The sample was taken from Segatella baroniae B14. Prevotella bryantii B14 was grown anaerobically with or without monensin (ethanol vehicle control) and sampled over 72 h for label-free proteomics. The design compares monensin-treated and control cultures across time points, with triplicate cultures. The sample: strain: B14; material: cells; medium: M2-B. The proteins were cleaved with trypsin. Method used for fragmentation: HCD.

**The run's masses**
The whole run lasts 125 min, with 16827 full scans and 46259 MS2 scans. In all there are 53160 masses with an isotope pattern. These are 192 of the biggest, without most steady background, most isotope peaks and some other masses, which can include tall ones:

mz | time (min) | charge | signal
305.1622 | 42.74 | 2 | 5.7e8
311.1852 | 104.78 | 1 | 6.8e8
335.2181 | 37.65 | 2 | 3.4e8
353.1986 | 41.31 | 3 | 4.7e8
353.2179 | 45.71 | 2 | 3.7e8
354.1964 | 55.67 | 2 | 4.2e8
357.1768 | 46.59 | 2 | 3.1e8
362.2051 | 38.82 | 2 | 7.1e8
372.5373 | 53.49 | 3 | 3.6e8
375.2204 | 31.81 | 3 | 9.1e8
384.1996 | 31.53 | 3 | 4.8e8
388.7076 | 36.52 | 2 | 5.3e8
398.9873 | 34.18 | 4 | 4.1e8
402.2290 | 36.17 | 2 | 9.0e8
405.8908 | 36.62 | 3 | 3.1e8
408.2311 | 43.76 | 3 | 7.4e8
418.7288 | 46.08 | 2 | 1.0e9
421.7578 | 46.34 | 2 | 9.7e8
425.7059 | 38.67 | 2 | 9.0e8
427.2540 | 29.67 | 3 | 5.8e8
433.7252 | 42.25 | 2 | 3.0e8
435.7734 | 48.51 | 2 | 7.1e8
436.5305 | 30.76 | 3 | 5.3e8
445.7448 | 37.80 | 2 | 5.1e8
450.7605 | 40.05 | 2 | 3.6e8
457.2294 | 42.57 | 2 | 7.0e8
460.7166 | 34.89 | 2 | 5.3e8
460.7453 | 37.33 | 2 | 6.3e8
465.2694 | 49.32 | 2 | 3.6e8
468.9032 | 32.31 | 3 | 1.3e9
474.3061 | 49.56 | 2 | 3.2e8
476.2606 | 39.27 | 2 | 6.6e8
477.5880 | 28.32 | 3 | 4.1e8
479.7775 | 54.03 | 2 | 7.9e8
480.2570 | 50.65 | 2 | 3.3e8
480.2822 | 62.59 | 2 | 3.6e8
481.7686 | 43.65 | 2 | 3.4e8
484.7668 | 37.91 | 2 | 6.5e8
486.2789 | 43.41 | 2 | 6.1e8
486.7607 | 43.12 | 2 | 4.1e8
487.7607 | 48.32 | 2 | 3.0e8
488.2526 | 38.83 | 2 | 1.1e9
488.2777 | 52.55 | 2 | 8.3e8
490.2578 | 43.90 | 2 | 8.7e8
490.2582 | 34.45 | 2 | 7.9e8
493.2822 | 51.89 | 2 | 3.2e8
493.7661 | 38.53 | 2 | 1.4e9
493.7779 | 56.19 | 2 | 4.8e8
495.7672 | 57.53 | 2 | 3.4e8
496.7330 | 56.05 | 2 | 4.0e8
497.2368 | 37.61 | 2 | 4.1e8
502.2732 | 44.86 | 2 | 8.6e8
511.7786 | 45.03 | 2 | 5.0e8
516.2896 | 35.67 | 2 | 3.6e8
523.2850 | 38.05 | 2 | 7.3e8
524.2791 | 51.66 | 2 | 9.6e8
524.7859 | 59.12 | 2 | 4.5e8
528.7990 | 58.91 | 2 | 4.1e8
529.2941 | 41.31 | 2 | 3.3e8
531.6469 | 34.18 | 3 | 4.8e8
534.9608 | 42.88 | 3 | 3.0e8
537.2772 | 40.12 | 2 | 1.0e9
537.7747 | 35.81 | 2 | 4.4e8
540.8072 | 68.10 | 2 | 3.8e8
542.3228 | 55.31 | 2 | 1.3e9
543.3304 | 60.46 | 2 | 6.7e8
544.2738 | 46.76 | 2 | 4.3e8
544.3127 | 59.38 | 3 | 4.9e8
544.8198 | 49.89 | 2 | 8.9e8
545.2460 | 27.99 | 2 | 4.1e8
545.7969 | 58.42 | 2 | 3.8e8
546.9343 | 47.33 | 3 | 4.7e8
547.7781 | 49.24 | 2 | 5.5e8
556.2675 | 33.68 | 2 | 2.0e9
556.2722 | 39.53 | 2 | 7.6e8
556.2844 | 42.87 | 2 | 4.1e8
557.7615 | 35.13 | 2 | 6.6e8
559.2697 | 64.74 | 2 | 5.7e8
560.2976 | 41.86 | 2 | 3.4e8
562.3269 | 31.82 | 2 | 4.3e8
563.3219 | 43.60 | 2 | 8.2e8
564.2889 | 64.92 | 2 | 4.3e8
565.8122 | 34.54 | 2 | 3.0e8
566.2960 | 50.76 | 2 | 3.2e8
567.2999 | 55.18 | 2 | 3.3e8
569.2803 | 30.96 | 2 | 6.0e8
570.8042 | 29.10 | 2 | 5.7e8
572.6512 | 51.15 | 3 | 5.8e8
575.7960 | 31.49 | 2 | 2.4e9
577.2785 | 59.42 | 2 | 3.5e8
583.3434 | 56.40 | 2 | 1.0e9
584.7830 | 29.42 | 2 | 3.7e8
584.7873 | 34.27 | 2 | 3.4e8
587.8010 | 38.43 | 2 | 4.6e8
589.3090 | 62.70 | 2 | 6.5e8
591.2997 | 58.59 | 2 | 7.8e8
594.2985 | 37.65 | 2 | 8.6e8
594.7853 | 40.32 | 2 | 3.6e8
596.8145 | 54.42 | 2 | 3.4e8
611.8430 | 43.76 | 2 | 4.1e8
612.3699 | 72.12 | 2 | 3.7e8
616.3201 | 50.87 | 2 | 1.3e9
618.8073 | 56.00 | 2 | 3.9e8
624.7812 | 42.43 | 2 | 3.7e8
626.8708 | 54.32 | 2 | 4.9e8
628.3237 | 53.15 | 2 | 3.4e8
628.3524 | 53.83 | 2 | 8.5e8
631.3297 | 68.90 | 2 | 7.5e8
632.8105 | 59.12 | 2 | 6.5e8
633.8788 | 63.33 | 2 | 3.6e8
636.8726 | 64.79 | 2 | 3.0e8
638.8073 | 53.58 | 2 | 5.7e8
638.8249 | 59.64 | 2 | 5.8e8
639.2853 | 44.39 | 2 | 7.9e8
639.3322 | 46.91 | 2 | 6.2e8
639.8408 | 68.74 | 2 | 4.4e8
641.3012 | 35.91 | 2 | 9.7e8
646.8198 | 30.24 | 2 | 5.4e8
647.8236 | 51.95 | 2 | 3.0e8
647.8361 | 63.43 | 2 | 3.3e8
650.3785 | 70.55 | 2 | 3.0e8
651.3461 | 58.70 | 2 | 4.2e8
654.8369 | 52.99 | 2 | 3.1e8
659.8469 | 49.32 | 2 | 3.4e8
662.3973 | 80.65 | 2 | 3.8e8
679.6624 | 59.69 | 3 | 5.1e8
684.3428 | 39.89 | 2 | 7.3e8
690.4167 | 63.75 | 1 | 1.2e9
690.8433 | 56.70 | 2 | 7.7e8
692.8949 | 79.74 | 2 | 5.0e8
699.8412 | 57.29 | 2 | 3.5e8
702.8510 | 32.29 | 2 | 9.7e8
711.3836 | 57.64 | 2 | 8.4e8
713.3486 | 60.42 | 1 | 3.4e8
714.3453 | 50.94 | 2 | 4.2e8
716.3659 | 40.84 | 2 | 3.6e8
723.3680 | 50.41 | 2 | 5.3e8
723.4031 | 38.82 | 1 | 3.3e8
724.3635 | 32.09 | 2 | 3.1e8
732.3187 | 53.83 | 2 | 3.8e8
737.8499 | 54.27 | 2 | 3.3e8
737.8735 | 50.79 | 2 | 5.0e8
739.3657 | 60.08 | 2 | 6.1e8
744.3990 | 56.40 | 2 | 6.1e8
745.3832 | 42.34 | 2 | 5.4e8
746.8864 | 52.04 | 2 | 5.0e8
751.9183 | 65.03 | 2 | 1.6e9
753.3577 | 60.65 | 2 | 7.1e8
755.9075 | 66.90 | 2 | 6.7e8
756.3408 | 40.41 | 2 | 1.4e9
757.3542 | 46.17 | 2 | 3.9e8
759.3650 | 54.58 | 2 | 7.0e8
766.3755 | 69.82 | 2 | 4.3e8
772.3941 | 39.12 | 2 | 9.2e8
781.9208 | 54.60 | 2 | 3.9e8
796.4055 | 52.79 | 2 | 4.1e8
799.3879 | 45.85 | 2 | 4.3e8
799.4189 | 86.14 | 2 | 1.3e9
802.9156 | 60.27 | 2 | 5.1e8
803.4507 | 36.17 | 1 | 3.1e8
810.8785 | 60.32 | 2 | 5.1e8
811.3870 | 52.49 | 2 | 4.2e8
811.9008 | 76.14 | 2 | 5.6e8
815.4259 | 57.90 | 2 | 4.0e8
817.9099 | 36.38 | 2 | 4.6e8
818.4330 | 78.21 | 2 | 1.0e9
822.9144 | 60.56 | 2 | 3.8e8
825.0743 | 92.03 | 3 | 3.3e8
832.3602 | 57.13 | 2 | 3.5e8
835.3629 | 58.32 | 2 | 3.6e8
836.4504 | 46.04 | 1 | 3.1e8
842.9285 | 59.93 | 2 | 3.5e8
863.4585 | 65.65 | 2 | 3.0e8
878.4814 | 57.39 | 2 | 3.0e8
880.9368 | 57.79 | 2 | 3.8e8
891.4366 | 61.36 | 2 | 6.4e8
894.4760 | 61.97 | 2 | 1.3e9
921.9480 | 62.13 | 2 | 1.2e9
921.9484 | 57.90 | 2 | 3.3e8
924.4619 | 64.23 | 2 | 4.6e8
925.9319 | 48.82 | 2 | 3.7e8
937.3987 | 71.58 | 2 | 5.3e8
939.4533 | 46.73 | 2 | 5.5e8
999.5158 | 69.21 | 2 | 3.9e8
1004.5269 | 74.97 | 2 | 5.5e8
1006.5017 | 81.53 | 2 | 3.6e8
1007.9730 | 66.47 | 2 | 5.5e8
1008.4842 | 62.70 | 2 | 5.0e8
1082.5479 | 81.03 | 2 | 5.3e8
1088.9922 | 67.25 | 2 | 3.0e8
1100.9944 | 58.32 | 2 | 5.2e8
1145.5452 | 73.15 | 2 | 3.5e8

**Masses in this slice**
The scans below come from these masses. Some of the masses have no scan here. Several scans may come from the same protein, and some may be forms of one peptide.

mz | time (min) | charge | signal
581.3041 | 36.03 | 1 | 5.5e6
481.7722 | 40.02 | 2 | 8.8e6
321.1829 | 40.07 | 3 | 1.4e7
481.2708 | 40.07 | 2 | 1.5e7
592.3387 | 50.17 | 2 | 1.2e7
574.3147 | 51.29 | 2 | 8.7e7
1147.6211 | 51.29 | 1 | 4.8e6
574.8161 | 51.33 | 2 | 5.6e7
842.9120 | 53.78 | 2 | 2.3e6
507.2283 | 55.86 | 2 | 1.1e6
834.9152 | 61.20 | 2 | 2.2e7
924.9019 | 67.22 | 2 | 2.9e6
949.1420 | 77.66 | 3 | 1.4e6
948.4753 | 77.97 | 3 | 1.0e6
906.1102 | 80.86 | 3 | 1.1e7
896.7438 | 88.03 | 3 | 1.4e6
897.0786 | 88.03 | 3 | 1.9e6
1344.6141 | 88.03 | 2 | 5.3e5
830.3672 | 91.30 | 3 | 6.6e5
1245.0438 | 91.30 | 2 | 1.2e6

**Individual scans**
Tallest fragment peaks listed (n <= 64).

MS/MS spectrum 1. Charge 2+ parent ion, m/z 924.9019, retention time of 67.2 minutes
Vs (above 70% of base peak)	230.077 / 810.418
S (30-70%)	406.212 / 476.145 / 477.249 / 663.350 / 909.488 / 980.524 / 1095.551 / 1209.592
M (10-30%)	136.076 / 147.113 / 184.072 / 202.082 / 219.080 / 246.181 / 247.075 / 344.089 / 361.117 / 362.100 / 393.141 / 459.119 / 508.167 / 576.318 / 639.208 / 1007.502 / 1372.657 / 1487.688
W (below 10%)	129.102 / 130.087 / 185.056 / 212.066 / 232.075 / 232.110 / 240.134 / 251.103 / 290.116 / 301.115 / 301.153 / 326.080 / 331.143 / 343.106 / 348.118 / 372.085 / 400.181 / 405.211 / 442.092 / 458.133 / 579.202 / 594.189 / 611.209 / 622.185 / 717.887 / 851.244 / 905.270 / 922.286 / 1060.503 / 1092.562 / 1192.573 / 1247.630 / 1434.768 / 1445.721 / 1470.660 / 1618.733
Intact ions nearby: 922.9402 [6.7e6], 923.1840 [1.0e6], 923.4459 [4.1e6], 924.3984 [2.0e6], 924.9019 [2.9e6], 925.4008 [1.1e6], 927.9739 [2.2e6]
Peak assignments: 147.113 = y1, 246.181 = y2, 406.212 = y3, 477.249 = y4, 576.318 = y5, 663.350 = y6, 810.418 = y7, 909.488 = y8, 980.524 = y9, 1095.551 = y10, 1209.592 = y11, 1372.657 = y12, 1487.688 = y13, 1618.733 = y14, 230.077 = b2, 361.117 = b3, 476.145 = b4, 639.208 = b5, 129.102 = y1-H2O, 130.087 = y1-NH3, 1192.573 = y11-NH3, 1470.660 = y13-NH3, 212.066 = b2-H2O, 343.106 = b3-H2O, 344.089 = b3-NH3, 458.133 = b4-H2O, 459.119 = b4-NH3, 622.185 = b5-NH3, 851.244 = b7-NH3, 922.286 = b8-NH3, 202.082 = a2, 611.209 = a5, 219.080 = internal DM-CO, 232.075 = internal AC[+57.0215], 247.075 = internal DM, 301.115 = internal NDA, 331.143 = internal VAC[+57.0215], 362.100 = internal DMD, 393.141 = internal DYN, 400.181 = internal NDAV, 405.211 = internal AVFS, 508.167 = internal DYND, 136.076 = Y immonium
Likeliest peptide: NDMDYNDAVFSVAC[+57.0215]VK via the M+1 peak - 99%

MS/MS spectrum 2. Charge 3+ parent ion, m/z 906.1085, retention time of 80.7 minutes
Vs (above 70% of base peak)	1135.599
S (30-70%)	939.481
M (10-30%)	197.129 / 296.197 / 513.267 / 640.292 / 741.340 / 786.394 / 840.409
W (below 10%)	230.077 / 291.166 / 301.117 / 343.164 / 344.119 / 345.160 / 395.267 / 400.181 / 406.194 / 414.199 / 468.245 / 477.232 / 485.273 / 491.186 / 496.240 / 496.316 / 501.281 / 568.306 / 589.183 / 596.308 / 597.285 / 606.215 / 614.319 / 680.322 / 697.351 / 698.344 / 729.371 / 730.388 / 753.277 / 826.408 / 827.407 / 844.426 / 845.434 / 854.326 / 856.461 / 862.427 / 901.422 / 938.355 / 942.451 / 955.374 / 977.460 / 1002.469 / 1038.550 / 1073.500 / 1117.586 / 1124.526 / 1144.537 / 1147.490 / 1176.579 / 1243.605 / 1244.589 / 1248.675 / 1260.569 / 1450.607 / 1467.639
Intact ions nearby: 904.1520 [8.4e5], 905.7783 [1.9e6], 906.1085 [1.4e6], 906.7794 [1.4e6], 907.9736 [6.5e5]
Peak assignments: 291.166 = y3, 406.194 = y4, 477.232 = y5, 640.292 = y6, 741.340 = y7, 840.409 = y8, 939.481 = y9, 1038.550 = y10, 1135.599 = y11, 568.306 = y11++, 1248.675 = y12, 400.181 = b4, 513.267 = b5, 614.319 = b6, 862.427 = b8, 977.460 = b9, 1124.526 = b10, 1467.639 = b13, 1117.586 = y11-H2O, 730.388 = y14-H2O++, 496.240 = b5-NH3, 596.308 = b6-H2O, 597.285 = b6-NH3, 697.351 = b7-H2O, 698.344 = b7-NH3, 844.426 = b8-H2O, 1450.607 = b13-NH3, 485.273 = a5, 197.129 = internal PV, 230.077 = internal DN, 296.197 = internal PVV, 301.117 = internal ADN, 343.164 = internal DNI, 344.119 = internal NND, 395.267 = internal PVVV, 414.199 = internal ADNI, 491.186 = internal DFNN, 496.316 = internal PVVVT, 845.434 = b8-H2O isotope
Likeliest peptide: VADNITTFDFNNDIPVVVTYADGSK via the M+1 peak - 98%

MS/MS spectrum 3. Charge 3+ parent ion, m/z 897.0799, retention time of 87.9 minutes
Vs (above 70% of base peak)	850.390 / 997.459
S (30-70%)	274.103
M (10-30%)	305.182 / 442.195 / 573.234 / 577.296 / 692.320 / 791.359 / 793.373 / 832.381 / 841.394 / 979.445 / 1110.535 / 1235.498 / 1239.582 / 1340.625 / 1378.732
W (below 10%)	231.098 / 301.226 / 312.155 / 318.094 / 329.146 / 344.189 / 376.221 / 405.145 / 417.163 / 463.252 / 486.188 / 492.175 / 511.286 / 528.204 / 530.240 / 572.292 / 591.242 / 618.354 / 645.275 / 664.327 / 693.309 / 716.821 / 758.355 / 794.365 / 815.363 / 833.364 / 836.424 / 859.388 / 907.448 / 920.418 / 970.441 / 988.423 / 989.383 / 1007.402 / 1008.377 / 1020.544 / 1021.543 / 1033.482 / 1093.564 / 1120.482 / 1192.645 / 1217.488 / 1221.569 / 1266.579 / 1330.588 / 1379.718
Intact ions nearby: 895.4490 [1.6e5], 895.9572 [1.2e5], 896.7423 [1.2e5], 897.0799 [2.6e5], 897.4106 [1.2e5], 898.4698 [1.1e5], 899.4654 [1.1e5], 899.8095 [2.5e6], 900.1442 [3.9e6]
Peak assignments: 305.182 = y3, 376.221 = y4, 463.252 = y5, 577.296 = y6, 692.320 = y7, 793.373 = y8, 850.390 = y9, 997.459 = y10, 1110.535 = y11, 1239.582 = y12, 1340.625 = y13, 274.103 = b3, 405.145 = b4, 492.175 = b5, 591.242 = b6, 1007.402 = b10, 1120.482 = b11, 1235.498 = b12, 832.381 = y9-H2O, 833.364 = y9-NH3, 979.445 = y10-H2O, 1221.569 = y12-H2O, 573.234 = b6-H2O, 989.383 = b10-H2O, 1217.488 = b12-H2O, 1330.588 = b13-H2O, 231.098 = internal TE, 318.094 = internal SDD, 417.163 = internal VSDD
Likeliest peptide: SADMSVSDDVLDLTELFGTDNSASAK via the M+1 peak - 99%

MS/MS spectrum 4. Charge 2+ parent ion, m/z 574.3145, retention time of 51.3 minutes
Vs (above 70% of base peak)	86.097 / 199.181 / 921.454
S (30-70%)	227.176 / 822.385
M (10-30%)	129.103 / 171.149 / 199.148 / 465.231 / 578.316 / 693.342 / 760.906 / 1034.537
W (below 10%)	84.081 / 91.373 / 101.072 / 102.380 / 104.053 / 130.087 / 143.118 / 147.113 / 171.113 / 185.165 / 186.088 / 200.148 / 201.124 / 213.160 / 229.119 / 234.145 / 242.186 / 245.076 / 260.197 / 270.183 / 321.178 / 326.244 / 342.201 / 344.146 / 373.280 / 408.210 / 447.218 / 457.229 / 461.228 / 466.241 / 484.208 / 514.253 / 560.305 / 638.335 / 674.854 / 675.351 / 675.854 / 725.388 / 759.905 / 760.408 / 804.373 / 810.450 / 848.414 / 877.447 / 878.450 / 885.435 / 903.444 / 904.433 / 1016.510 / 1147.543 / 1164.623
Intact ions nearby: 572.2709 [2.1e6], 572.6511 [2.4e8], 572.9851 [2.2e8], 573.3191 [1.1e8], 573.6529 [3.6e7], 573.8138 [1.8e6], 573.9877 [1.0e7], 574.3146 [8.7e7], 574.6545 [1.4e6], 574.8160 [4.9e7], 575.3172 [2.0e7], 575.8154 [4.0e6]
Peak assignments: 147.113 = y1, 234.145 = y2, 321.178 = y3, 408.210 = y4, 465.231 = y5, 578.316 = y6, 693.342 = y7, 822.385 = y8, 921.454 = y9, 461.228 = y9++, 1034.537 = y10, 227.176 = b2, 326.244 = b3, 129.103 = y1-H2O, 130.087 = y1-NH3, 447.218 = y5-H2O, 560.305 = y6-H2O, 804.373 = y8-H2O, 903.444 = y9-H2O, 904.433 = y9-NH3, 199.181 = a2, 143.118 = internal LG-CO, 171.113 = internal LG, 185.165 = internal LV-CO, 201.124 = internal VE-CO, 213.160 = internal LV, 229.119 = internal VE, 245.076 = internal ED, 342.201 = internal LVE, 344.146 = internal VED, 457.229 = internal LVED, 84.081 = K-NH3 immonium, 86.097 = L/I immonium
Likeliest peptide: ILVEDLGSSSK - 99%

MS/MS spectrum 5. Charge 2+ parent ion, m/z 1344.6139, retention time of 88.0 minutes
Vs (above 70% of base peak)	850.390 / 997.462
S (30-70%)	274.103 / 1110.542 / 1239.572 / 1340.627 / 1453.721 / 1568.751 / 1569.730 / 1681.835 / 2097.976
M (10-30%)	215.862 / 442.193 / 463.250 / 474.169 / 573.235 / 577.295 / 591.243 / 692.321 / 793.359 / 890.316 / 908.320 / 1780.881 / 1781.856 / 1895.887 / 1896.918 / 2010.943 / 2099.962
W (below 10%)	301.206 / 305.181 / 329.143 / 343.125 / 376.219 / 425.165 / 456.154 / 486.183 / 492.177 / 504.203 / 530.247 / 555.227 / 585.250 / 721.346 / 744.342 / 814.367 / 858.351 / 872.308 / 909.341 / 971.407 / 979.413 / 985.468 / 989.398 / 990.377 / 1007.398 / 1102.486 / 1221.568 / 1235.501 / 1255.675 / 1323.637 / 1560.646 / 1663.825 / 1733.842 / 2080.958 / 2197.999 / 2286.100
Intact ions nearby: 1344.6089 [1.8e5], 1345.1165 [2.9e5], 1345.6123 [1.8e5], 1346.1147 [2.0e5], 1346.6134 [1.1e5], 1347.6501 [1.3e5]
Peak assignments: 305.181 = y3, 376.219 = y4, 463.250 = y5, 577.295 = y6, 692.321 = y7, 793.359 = y8, 850.390 = y9, 997.462 = y10, 1110.542 = y11, 1239.572 = y12, 1340.627 = y13, 1453.721 = y14, 1568.751 = y15, 1681.835 = y16, 1780.881 = y17, 2010.943 = y19, 2097.976 = y20, 274.103 = b3, 492.177 = b5, 591.243 = b6, 908.320 = b9, 1007.398 = b10, 1235.501 = b12, 1895.887 = b18, 1221.568 = y12-H2O, 1663.825 = y16-H2O, 2080.958 = y20-NH3, 474.169 = b5-H2O, 573.235 = b6-H2O, 890.316 = b9-H2O, 989.398 = b10-H2O, 1102.486 = b11-H2O, 1560.646 = b15-H2O
Likeliest peptide: SADMSVSDDVLDLTELFGTDNSASAK - 99%

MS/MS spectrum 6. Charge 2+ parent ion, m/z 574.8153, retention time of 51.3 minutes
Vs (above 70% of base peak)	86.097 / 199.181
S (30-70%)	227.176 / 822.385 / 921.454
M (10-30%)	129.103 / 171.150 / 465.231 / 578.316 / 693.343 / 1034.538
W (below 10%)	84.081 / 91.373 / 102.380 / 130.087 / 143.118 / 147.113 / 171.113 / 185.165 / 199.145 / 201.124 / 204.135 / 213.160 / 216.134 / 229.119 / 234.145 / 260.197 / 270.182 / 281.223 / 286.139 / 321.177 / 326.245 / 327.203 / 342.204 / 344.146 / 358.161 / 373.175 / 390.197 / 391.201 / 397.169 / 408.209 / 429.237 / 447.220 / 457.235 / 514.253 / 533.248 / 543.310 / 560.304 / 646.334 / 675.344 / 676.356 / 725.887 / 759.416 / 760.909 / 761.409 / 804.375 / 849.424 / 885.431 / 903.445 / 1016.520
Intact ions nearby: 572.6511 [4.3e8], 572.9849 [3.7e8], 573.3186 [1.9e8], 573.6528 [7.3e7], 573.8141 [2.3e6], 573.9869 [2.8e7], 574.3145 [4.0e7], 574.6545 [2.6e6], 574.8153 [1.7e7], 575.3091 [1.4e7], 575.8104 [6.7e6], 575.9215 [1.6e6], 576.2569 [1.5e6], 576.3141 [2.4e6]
Peak assignments: 147.113 = y1, 234.145 = y2, 321.177 = y3, 408.209 = y4, 465.231 = y5, 578.316 = y6, 693.343 = y7, 822.385 = y8, 921.454 = y9, 1034.538 = y10, 227.176 = b2, 326.245 = b3, 129.103 = y1-H2O, 130.087 = y1-NH3, 216.134 = y2-H2O, 390.197 = y4-H2O, 447.220 = y5-H2O, 560.304 = y6-H2O, 804.375 = y8-H2O, 903.445 = y9-H2O, 1016.520 = y10-H2O, 199.181 = a2, 143.118 = internal LG-CO, 171.113 = internal LG, 185.165 = internal LV-CO, 201.124 = internal VE-CO, 213.160 = internal LV, 229.119 = internal VE, 286.139 = internal DLG, 342.204 = internal LVE, 344.146 = internal VED, 358.161 = internal EDL, 373.175 = internal DLGS, 84.081 = K-NH3 immonium, 86.097 = L/I immonium
Likeliest peptide: ILVEDLGSSSK via the M+1 peak - 99%

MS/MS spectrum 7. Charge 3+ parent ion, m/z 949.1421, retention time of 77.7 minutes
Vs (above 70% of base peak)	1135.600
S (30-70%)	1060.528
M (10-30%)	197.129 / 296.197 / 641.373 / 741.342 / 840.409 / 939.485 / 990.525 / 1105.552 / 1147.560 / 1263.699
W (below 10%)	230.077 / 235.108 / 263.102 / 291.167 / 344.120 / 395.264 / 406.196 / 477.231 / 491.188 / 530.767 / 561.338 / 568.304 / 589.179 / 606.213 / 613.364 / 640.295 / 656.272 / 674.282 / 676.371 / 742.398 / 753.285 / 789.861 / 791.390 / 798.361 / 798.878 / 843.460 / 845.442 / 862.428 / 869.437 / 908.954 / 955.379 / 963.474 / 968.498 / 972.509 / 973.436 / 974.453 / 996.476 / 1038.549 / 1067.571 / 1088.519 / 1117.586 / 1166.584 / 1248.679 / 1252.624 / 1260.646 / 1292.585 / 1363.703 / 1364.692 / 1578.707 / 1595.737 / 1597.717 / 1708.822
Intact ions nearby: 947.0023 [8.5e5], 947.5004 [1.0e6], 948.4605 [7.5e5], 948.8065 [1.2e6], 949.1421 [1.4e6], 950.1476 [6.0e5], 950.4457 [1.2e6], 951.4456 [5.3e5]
Peak assignments: 291.167 = y3, 406.196 = y4, 477.231 = y5, 640.295 = y6, 741.342 = y7, 840.409 = y8, 939.485 = y9, 1038.549 = y10, 1135.600 = y11, 568.304 = y11++, 1248.679 = y12, 1363.703 = y13, 843.460 = b8, 990.525 = b9, 1105.552 = b10, 1252.624 = b11, 1595.737 = b14, 1708.822 = b15, 1117.586 = y11-H2O, 972.509 = b9-H2O, 1088.519 = b10-NH3, 1578.707 = b14-NH3, 789.861 = b14-NH3++, 197.129 = internal PV, 230.077 = internal DN, 235.108 = internal YA, 263.102 = internal FD, 296.197 = internal PVV, 344.120 = internal NND, 395.264 = internal PVVV, 491.188 = internal DFNN
Likeliest peptide: KVADNITTFDFNNDIPVVVTYADGSK via the M+2 peak - 99%

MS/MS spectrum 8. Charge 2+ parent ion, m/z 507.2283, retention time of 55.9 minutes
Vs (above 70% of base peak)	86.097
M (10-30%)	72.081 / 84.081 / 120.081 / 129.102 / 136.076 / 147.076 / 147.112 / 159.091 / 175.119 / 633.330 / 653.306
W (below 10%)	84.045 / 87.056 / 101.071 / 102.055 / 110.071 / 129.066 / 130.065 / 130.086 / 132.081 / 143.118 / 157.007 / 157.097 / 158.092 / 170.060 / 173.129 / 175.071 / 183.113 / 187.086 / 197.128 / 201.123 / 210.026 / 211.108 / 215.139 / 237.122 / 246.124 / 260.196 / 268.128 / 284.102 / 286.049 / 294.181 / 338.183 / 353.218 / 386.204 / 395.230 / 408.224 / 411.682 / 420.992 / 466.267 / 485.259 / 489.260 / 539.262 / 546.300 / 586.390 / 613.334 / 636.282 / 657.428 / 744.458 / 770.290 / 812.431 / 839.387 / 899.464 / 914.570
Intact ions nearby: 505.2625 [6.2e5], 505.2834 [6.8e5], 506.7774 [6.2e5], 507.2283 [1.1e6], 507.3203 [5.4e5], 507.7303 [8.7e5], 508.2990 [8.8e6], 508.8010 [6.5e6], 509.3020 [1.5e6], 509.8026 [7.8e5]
Peak assignments: 147.112 = y1, 294.181 = y2, 408.224 = y4, 539.262 = y5, 653.306 = y6, 839.387 = y7, 175.071 = b2, 129.102 = y1-H2O, 130.086 = y1-NH3, 636.282 = y6-NH3, 411.682 = y7-NH3++, 147.076 = a2, 84.081 = K-NH3 immonium, 87.056 = N immonium, 120.081 = F immonium, 159.091 = W immonium
Likeliest peptide: SSWNMGGFK - 99%

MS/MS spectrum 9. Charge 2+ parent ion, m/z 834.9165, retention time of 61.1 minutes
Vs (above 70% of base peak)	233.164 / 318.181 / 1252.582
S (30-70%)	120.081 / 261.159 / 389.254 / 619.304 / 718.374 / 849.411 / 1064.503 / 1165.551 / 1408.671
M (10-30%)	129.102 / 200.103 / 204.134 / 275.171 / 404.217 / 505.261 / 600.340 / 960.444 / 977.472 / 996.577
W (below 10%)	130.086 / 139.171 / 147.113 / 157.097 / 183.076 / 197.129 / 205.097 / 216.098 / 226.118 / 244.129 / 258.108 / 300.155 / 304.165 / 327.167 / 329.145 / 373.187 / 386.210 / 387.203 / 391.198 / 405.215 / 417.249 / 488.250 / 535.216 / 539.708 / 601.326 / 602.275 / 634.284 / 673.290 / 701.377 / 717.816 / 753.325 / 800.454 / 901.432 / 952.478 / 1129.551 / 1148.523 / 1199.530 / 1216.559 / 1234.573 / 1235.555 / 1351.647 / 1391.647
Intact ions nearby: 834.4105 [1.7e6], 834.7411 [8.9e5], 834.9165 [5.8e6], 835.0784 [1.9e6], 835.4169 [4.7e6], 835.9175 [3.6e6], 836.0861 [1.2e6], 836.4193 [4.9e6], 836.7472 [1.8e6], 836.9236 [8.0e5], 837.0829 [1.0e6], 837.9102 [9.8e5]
Peak assignments: 147.113 = y1, 204.134 = y2, 275.171 = y3, 404.217 = y4, 505.261 = y5, 619.304 = y6, 718.374 = y7, 849.411 = y8, 977.472 = y9, 1064.503 = y10, 1165.551 = y11, 1252.582 = y12, 1351.647 = y13, 1408.671 = y14, 261.159 = b2, 318.181 = b3, 417.249 = b4, 129.102 = y1-H2O, 130.086 = y1-NH3, 602.275 = y6-NH3, 960.444 = y9-NH3, 1148.523 = y11-NH3, 1234.573 = y12-H2O, 1235.555 = y12-NH3, 1391.647 = y14-NH3, 233.164 = a2, 389.254 = a4, 157.097 = internal GV, 205.097 = internal FG, 216.098 = internal SQ, 226.118 = internal GVS-H2O, 244.129 = internal GVS, 258.108 = internal EAG, 304.165 = internal FGV, 391.198 = internal FGVS, 120.081 = F immonium
Likeliest peptide: LFGVSTSQMVNTEAGK - 99%

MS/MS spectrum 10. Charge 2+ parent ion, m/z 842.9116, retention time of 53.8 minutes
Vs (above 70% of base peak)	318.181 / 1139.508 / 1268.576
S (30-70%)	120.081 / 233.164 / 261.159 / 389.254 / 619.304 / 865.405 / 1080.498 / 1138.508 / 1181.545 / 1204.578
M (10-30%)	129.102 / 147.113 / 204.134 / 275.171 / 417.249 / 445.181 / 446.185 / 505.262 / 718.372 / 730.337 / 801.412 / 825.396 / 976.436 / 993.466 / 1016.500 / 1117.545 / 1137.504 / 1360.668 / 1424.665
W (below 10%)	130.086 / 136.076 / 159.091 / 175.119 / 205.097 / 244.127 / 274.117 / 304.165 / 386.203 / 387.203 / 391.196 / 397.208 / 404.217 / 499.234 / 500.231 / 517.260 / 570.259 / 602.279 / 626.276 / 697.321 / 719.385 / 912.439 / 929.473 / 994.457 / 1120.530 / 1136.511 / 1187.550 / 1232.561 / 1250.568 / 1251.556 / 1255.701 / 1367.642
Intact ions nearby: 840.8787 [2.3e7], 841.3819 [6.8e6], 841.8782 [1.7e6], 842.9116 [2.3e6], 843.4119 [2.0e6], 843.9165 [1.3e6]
Against scan 9, the neutral mass is about 15.99 Da heavier. The peaks in common include scan 9's b4, y1, y2, y3, y4, y5, y6 and y7. Moved by the same mass: scan 9's y8 to 865.405, y9 to 993.466, y10 to 1080.498, y11 to 1181.545, y12 to 1268.576.
Peak assignments: 147.113 = y1, 204.134 = y2, 275.171 = y3, 404.217 = y4, 505.262 = y5, 619.304 = y6, 718.372 = y7, 865.405 = y8, 993.466 = y9, 1080.498 = y10, 1181.545 = y11, 1268.576 = y12, 1367.642 = y13, 1424.665 = y14, 261.159 = b2, 318.181 = b3, 417.249 = b4, 129.102 = y1-H2O, 130.086 = y1-NH3, 386.203 = y4-H2O, 602.279 = y6-NH3, 801.412 = y8-CH4SO, 929.473 = y9-CH4SO, 976.436 = y9-NH3, 1016.500 = y10-CH4SO, 1117.545 = y11-CH4SO, 1204.578 = y12-CH4SO, 1250.568 = y12-H2O, 1251.556 = y12-NH3, 626.276 = y12-NH3++, 1360.668 = y14-CH4SO, 233.164 = a2, 389.254 = a4, 205.097 = internal FG, 244.127 = internal GVS, 304.165 = internal FGV, 391.196 = internal FGVS, 120.081 = F immonium
Likeliest peptide: LFGVSTSQM[+15.9949]VNTEAGK - 99%

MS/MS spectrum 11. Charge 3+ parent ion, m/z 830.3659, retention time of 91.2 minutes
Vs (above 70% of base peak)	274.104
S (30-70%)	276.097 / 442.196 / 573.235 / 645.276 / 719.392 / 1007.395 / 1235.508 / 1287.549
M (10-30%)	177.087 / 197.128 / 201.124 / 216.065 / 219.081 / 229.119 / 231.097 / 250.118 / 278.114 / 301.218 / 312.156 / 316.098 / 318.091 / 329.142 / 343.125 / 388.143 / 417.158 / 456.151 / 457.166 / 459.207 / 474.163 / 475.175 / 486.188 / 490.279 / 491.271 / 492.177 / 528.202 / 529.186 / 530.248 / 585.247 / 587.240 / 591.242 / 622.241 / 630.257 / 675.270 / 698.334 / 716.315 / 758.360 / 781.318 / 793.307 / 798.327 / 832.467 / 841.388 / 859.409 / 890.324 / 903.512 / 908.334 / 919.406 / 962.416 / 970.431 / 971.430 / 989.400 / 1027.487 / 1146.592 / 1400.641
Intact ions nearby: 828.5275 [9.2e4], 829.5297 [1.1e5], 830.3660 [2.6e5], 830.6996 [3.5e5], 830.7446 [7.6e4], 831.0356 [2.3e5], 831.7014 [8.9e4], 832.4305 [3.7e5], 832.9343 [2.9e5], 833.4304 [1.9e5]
Relative to scan 5, the neutral mass is about 199.14 Da lighter. The peaks in common include scan 5's b3, b5, b6, b9, b10 and b12. Moved by the same mass: that scan's y4 to 177.087 (y2 here), y10 to 798.327 (y8 here).
Peak assignments: 177.087 = y2, 798.327 = y8, 274.104 = b3, 492.177 = b5, 591.242 = b6, 793.307 = b8, 908.334 = b9, 1007.395 = b10, 1235.508 = b12, 475.175 = y5-H2O, 474.163 = b5-H2O, 573.235 = b6-H2O, 890.324 = b9-H2O, 989.400 = b10-H2O, 318.091 = internal SDD, 459.207 = internal DLTE
Likeliest peptide: SADMSVSDDVLDLTELFGTDNSAS - 90%

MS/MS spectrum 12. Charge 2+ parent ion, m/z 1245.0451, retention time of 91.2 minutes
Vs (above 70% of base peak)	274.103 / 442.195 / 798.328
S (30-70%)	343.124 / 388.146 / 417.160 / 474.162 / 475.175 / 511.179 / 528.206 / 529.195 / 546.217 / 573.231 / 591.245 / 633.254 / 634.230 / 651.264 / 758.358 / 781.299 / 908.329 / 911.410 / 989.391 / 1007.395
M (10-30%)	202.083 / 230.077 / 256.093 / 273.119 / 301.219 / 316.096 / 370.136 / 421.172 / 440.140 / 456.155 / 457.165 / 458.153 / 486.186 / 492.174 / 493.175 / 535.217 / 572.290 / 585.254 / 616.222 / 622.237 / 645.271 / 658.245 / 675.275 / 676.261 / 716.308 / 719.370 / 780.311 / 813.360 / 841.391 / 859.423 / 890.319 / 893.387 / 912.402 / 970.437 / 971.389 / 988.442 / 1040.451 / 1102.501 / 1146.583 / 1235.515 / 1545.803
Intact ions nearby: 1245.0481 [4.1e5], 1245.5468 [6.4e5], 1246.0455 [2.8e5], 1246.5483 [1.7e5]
Same neutral mass as scan 11, in a different charge state and at about the same time. The peaks in common include scan 11's b3, b5, b6, b9, b10, b12 and y8.
Peak assignments: 651.264 = y7, 798.328 = y8, 911.410 = y9, 1040.451 = y10, 274.103 = b3, 492.174 = b5, 591.245 = b6, 908.329 = b9, 1007.395 = b10, 1235.515 = b12, 475.175 = y5-H2O, 633.254 = y7-H2O, 634.230 = y7-NH3, 780.311 = y8-H2O, 781.299 = y8-NH3, 893.387 = y9-H2O, 256.093 = b3-H2O, 474.162 = b5-H2O, 573.231 = b6-H2O, 890.319 = b9-H2O, 989.391 = b10-H2O, 202.083 = internal NS, 230.077 = internal DN, 273.119 = internal NSA, 388.146 = internal GTDN, 417.160 = internal VSDD, 421.172 = internal FGTD
Likeliest peptide: SADMSVSDDVLDLTELFGTDNSAS - 90%

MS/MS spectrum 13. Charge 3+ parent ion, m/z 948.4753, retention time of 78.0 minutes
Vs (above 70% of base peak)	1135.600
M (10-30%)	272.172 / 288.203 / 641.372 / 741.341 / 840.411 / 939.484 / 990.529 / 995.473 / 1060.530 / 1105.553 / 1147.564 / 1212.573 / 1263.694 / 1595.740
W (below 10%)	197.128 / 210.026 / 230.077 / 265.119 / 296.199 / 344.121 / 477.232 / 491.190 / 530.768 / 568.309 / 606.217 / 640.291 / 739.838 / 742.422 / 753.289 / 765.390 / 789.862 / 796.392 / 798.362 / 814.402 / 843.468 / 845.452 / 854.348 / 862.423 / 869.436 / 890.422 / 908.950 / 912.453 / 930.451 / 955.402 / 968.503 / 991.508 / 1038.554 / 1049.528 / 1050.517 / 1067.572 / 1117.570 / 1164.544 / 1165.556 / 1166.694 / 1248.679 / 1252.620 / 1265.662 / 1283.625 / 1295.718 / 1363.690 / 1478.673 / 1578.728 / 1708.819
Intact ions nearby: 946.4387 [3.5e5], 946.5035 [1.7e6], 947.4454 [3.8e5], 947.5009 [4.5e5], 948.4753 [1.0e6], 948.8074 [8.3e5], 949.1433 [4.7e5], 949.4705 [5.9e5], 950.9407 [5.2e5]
Peak assignments: 477.232 = y5, 640.291 = y6, 741.341 = y7, 840.411 = y8, 939.484 = y9, 1038.554 = y10, 1135.600 = y11, 568.309 = y11++, 1248.679 = y12, 1363.690 = y13, 796.392 = y15++, 641.372 = b6, 742.422 = b7, 843.468 = b8, 990.529 = b9, 1105.553 = b10, 1252.620 = b11, 1595.740 = b14, 798.362 = b14++, 1708.819 = b15, 1117.570 = y11-H2O, 1578.728 = b14-NH3, 789.862 = b14-NH3++, 197.128 = internal PV, 230.077 = internal DN, 265.119 = internal TY, 296.199 = internal PVV, 344.121 = internal NND, 491.190 = internal DFNN
Likeliest peptide: KVADNITTFDFNNDIPVVVTYADGSK - 99%

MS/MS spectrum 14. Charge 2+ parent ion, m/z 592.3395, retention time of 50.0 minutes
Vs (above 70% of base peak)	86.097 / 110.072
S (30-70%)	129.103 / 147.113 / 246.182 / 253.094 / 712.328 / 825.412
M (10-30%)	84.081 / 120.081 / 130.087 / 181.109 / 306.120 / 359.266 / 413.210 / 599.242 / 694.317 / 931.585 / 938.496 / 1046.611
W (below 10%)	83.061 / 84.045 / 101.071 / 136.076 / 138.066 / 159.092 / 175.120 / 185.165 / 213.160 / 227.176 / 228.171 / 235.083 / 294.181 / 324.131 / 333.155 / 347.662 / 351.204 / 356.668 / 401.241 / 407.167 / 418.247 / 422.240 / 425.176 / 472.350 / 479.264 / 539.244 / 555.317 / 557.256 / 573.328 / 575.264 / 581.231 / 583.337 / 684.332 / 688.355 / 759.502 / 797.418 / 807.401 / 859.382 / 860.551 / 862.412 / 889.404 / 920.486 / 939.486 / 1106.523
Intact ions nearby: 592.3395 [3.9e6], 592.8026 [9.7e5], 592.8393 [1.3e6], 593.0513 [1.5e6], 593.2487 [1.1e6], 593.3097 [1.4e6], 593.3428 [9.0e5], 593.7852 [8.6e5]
Peak assignments: 147.113 = y1, 246.182 = y2, 359.266 = y3, 472.350 = y4, 759.502 = y7, 860.551 = y8, 931.585 = y9, 1046.611 = y10, 253.094 = b2, 324.131 = b3, 425.176 = b4, 599.242 = b6, 712.328 = b7, 356.668 = b7++, 825.412 = b8, 413.210 = b8++, 938.496 = b9, 129.103 = y1-H2O, 130.087 = y1-NH3, 228.171 = y2-H2O, 235.083 = b2-H2O, 306.120 = b3-H2O, 407.167 = b4-H2O, 581.231 = b6-H2O, 694.317 = b7-H2O, 347.662 = b7-H2O++, 807.401 = b8-H2O, 920.486 = b9-H2O, 684.332 = a7, 797.418 = a8, 583.337 = prec-H2O++, 185.165 = internal IV-CO, 213.160 = internal IV, 227.176 = internal IL, 401.241 = internal SSIL, 84.081 = K-NH3 immonium, 86.097 = L/I immonium, 110.072 = H immonium
Likeliest peptide: HDATSSILIVK - 99%

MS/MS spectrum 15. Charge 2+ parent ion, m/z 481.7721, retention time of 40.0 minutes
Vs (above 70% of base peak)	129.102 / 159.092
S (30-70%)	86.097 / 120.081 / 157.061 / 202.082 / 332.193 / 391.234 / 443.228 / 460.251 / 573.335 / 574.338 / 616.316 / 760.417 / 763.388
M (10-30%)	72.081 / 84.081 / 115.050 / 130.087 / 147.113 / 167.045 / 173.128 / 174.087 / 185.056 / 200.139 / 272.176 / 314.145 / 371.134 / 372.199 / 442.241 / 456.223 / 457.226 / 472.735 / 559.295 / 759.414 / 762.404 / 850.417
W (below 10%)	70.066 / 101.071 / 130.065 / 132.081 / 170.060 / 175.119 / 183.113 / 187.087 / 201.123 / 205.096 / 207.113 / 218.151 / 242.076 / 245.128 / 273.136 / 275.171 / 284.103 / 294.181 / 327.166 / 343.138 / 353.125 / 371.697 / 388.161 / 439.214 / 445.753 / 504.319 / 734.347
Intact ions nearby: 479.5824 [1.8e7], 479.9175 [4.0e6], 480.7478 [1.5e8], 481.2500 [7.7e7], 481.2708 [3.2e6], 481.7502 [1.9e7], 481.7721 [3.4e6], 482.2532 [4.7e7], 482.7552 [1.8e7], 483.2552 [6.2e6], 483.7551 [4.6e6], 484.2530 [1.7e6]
Peak assignments: 147.113 = y1, 294.181 = y2, 391.234 = y3, 504.319 = y4, 762.404 = y6, 445.753 = y7++, 200.139 = b2, 129.102 = y1-H2O, 130.087 = y1-NH3, 183.113 = b2-NH3, 70.066 = P immonium, 84.081 = K-NH3 immonium, 86.097 = L/I immonium, 120.081 = F immonium
Likeliest peptide: AKEEIPFK via the M+1 peak - 90%

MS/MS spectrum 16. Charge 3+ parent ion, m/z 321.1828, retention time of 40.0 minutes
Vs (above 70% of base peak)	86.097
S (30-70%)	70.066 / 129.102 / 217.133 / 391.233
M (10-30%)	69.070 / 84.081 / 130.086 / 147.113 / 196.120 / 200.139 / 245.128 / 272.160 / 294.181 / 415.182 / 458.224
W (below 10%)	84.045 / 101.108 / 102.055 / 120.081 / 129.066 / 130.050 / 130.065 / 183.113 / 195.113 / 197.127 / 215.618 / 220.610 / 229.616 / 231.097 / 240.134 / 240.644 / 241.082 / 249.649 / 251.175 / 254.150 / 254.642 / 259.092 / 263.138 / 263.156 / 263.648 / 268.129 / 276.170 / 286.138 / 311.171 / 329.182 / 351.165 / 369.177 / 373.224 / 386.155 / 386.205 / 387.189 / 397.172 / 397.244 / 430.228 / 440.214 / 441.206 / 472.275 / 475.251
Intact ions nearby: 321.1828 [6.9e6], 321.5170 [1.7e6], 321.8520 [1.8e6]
Peak assignments: 147.113 = y1, 294.181 = y2, 391.233 = y3, 196.120 = y3++, 200.139 = b2, 329.182 = b3, 458.224 = b4, 229.616 = b4++, 129.102 = y1-H2O, 130.086 = y1-NH3, 276.170 = y2-H2O, 373.224 = y3-H2O, 183.113 = b2-NH3, 311.171 = b3-H2O, 440.214 = b4-H2O, 220.610 = b4-H2O++, 430.228 = a4, 217.133 = internal PF-CO, 231.097 = internal EE-CO, 241.082 = internal EE-H2O, 245.128 = internal PF, 259.092 = internal EE, 369.177 = internal KEE-H2O, 387.189 = internal KEE, 70.066 = P immonium, 84.045 = E-H2O immonium, 84.081 = K-NH3 immonium, 86.097 = L/I immonium, 101.108 = K immonium, 102.055 = E immonium, 120.081 = F immonium
Likeliest peptide: AKEEIPFK - 99%

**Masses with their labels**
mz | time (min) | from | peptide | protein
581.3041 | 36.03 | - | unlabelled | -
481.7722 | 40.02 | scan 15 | AKEEIPFK via the M+1 peak | Putative lipoprotein (D8DWC7)
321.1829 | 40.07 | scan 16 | AKEEIPFK | Putative lipoprotein (D8DWC7)
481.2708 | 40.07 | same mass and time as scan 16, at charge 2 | AKEEIPFK | Putative lipoprotein (D8DWC7)
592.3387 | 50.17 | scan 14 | HDATSSILIVK | Putative lipoprotein (D8DWC7)
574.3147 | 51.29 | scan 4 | ILVEDLGSSSK | Putative lipoprotein (D8DWC7)
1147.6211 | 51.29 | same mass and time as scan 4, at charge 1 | ILVEDLGSSSK | Putative lipoprotein (D8DWC7)
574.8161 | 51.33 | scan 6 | ILVEDLGSSSK via the M+1 peak | Putative lipoprotein (D8DWC7)
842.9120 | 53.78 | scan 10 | LFGVSTSQM[+15.9949]VNTEAGK | Putative lipoprotein (D8DWC7)
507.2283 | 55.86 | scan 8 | SSWNMGGFK | Putative lipoprotein (D8DWC7)
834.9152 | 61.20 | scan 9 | LFGVSTSQMVNTEAGK | Putative lipoprotein (D8DWC7)
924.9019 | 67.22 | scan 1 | NDMDYNDAVFSVAC[+57.0215]VK via the M+1 peak | Putative lipoprotein (D8DWC7)
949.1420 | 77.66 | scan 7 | KVADNITTFDFNNDIPVVVTYADGSK via the M+2 peak | Putative lipoprotein (D8DWC7)
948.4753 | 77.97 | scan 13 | KVADNITTFDFNNDIPVVVTYADGSK | Putative lipoprotein (D8DWC7)
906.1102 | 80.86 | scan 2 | VADNITTFDFNNDIPVVVTYADGSK via the M+1 peak | Putative lipoprotein (D8DWC7)
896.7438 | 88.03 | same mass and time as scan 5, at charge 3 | SADMSVSDDVLDLTELFGTDNSASAK | Putative lipoprotein (D8DWC7)
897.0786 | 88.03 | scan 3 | SADMSVSDDVLDLTELFGTDNSASAK via the M+1 peak | Putative lipoprotein (D8DWC7)
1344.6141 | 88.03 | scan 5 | SADMSVSDDVLDLTELFGTDNSASAK | Putative lipoprotein (D8DWC7)
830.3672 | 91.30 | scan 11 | SADMSVSDDVLDLTELFGTDNSAS | Putative lipoprotein (D8DWC7)
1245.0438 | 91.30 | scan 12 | SADMSVSDDVLDLTELFGTDNSAS | Putative lipoprotein (D8DWC7)

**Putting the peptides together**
- Scans 1, 2, 3, 4, 5, 6, 7, 8, 9, 10, 11, 12, 13, 14, 15 and 16: 10 peptides of Putative lipoprotein (PBR_1957, D8DWC7, Segatella baroniae). These scans cover residues 48-82, 114-121, 124-150 and 193-245 of its 288 residues.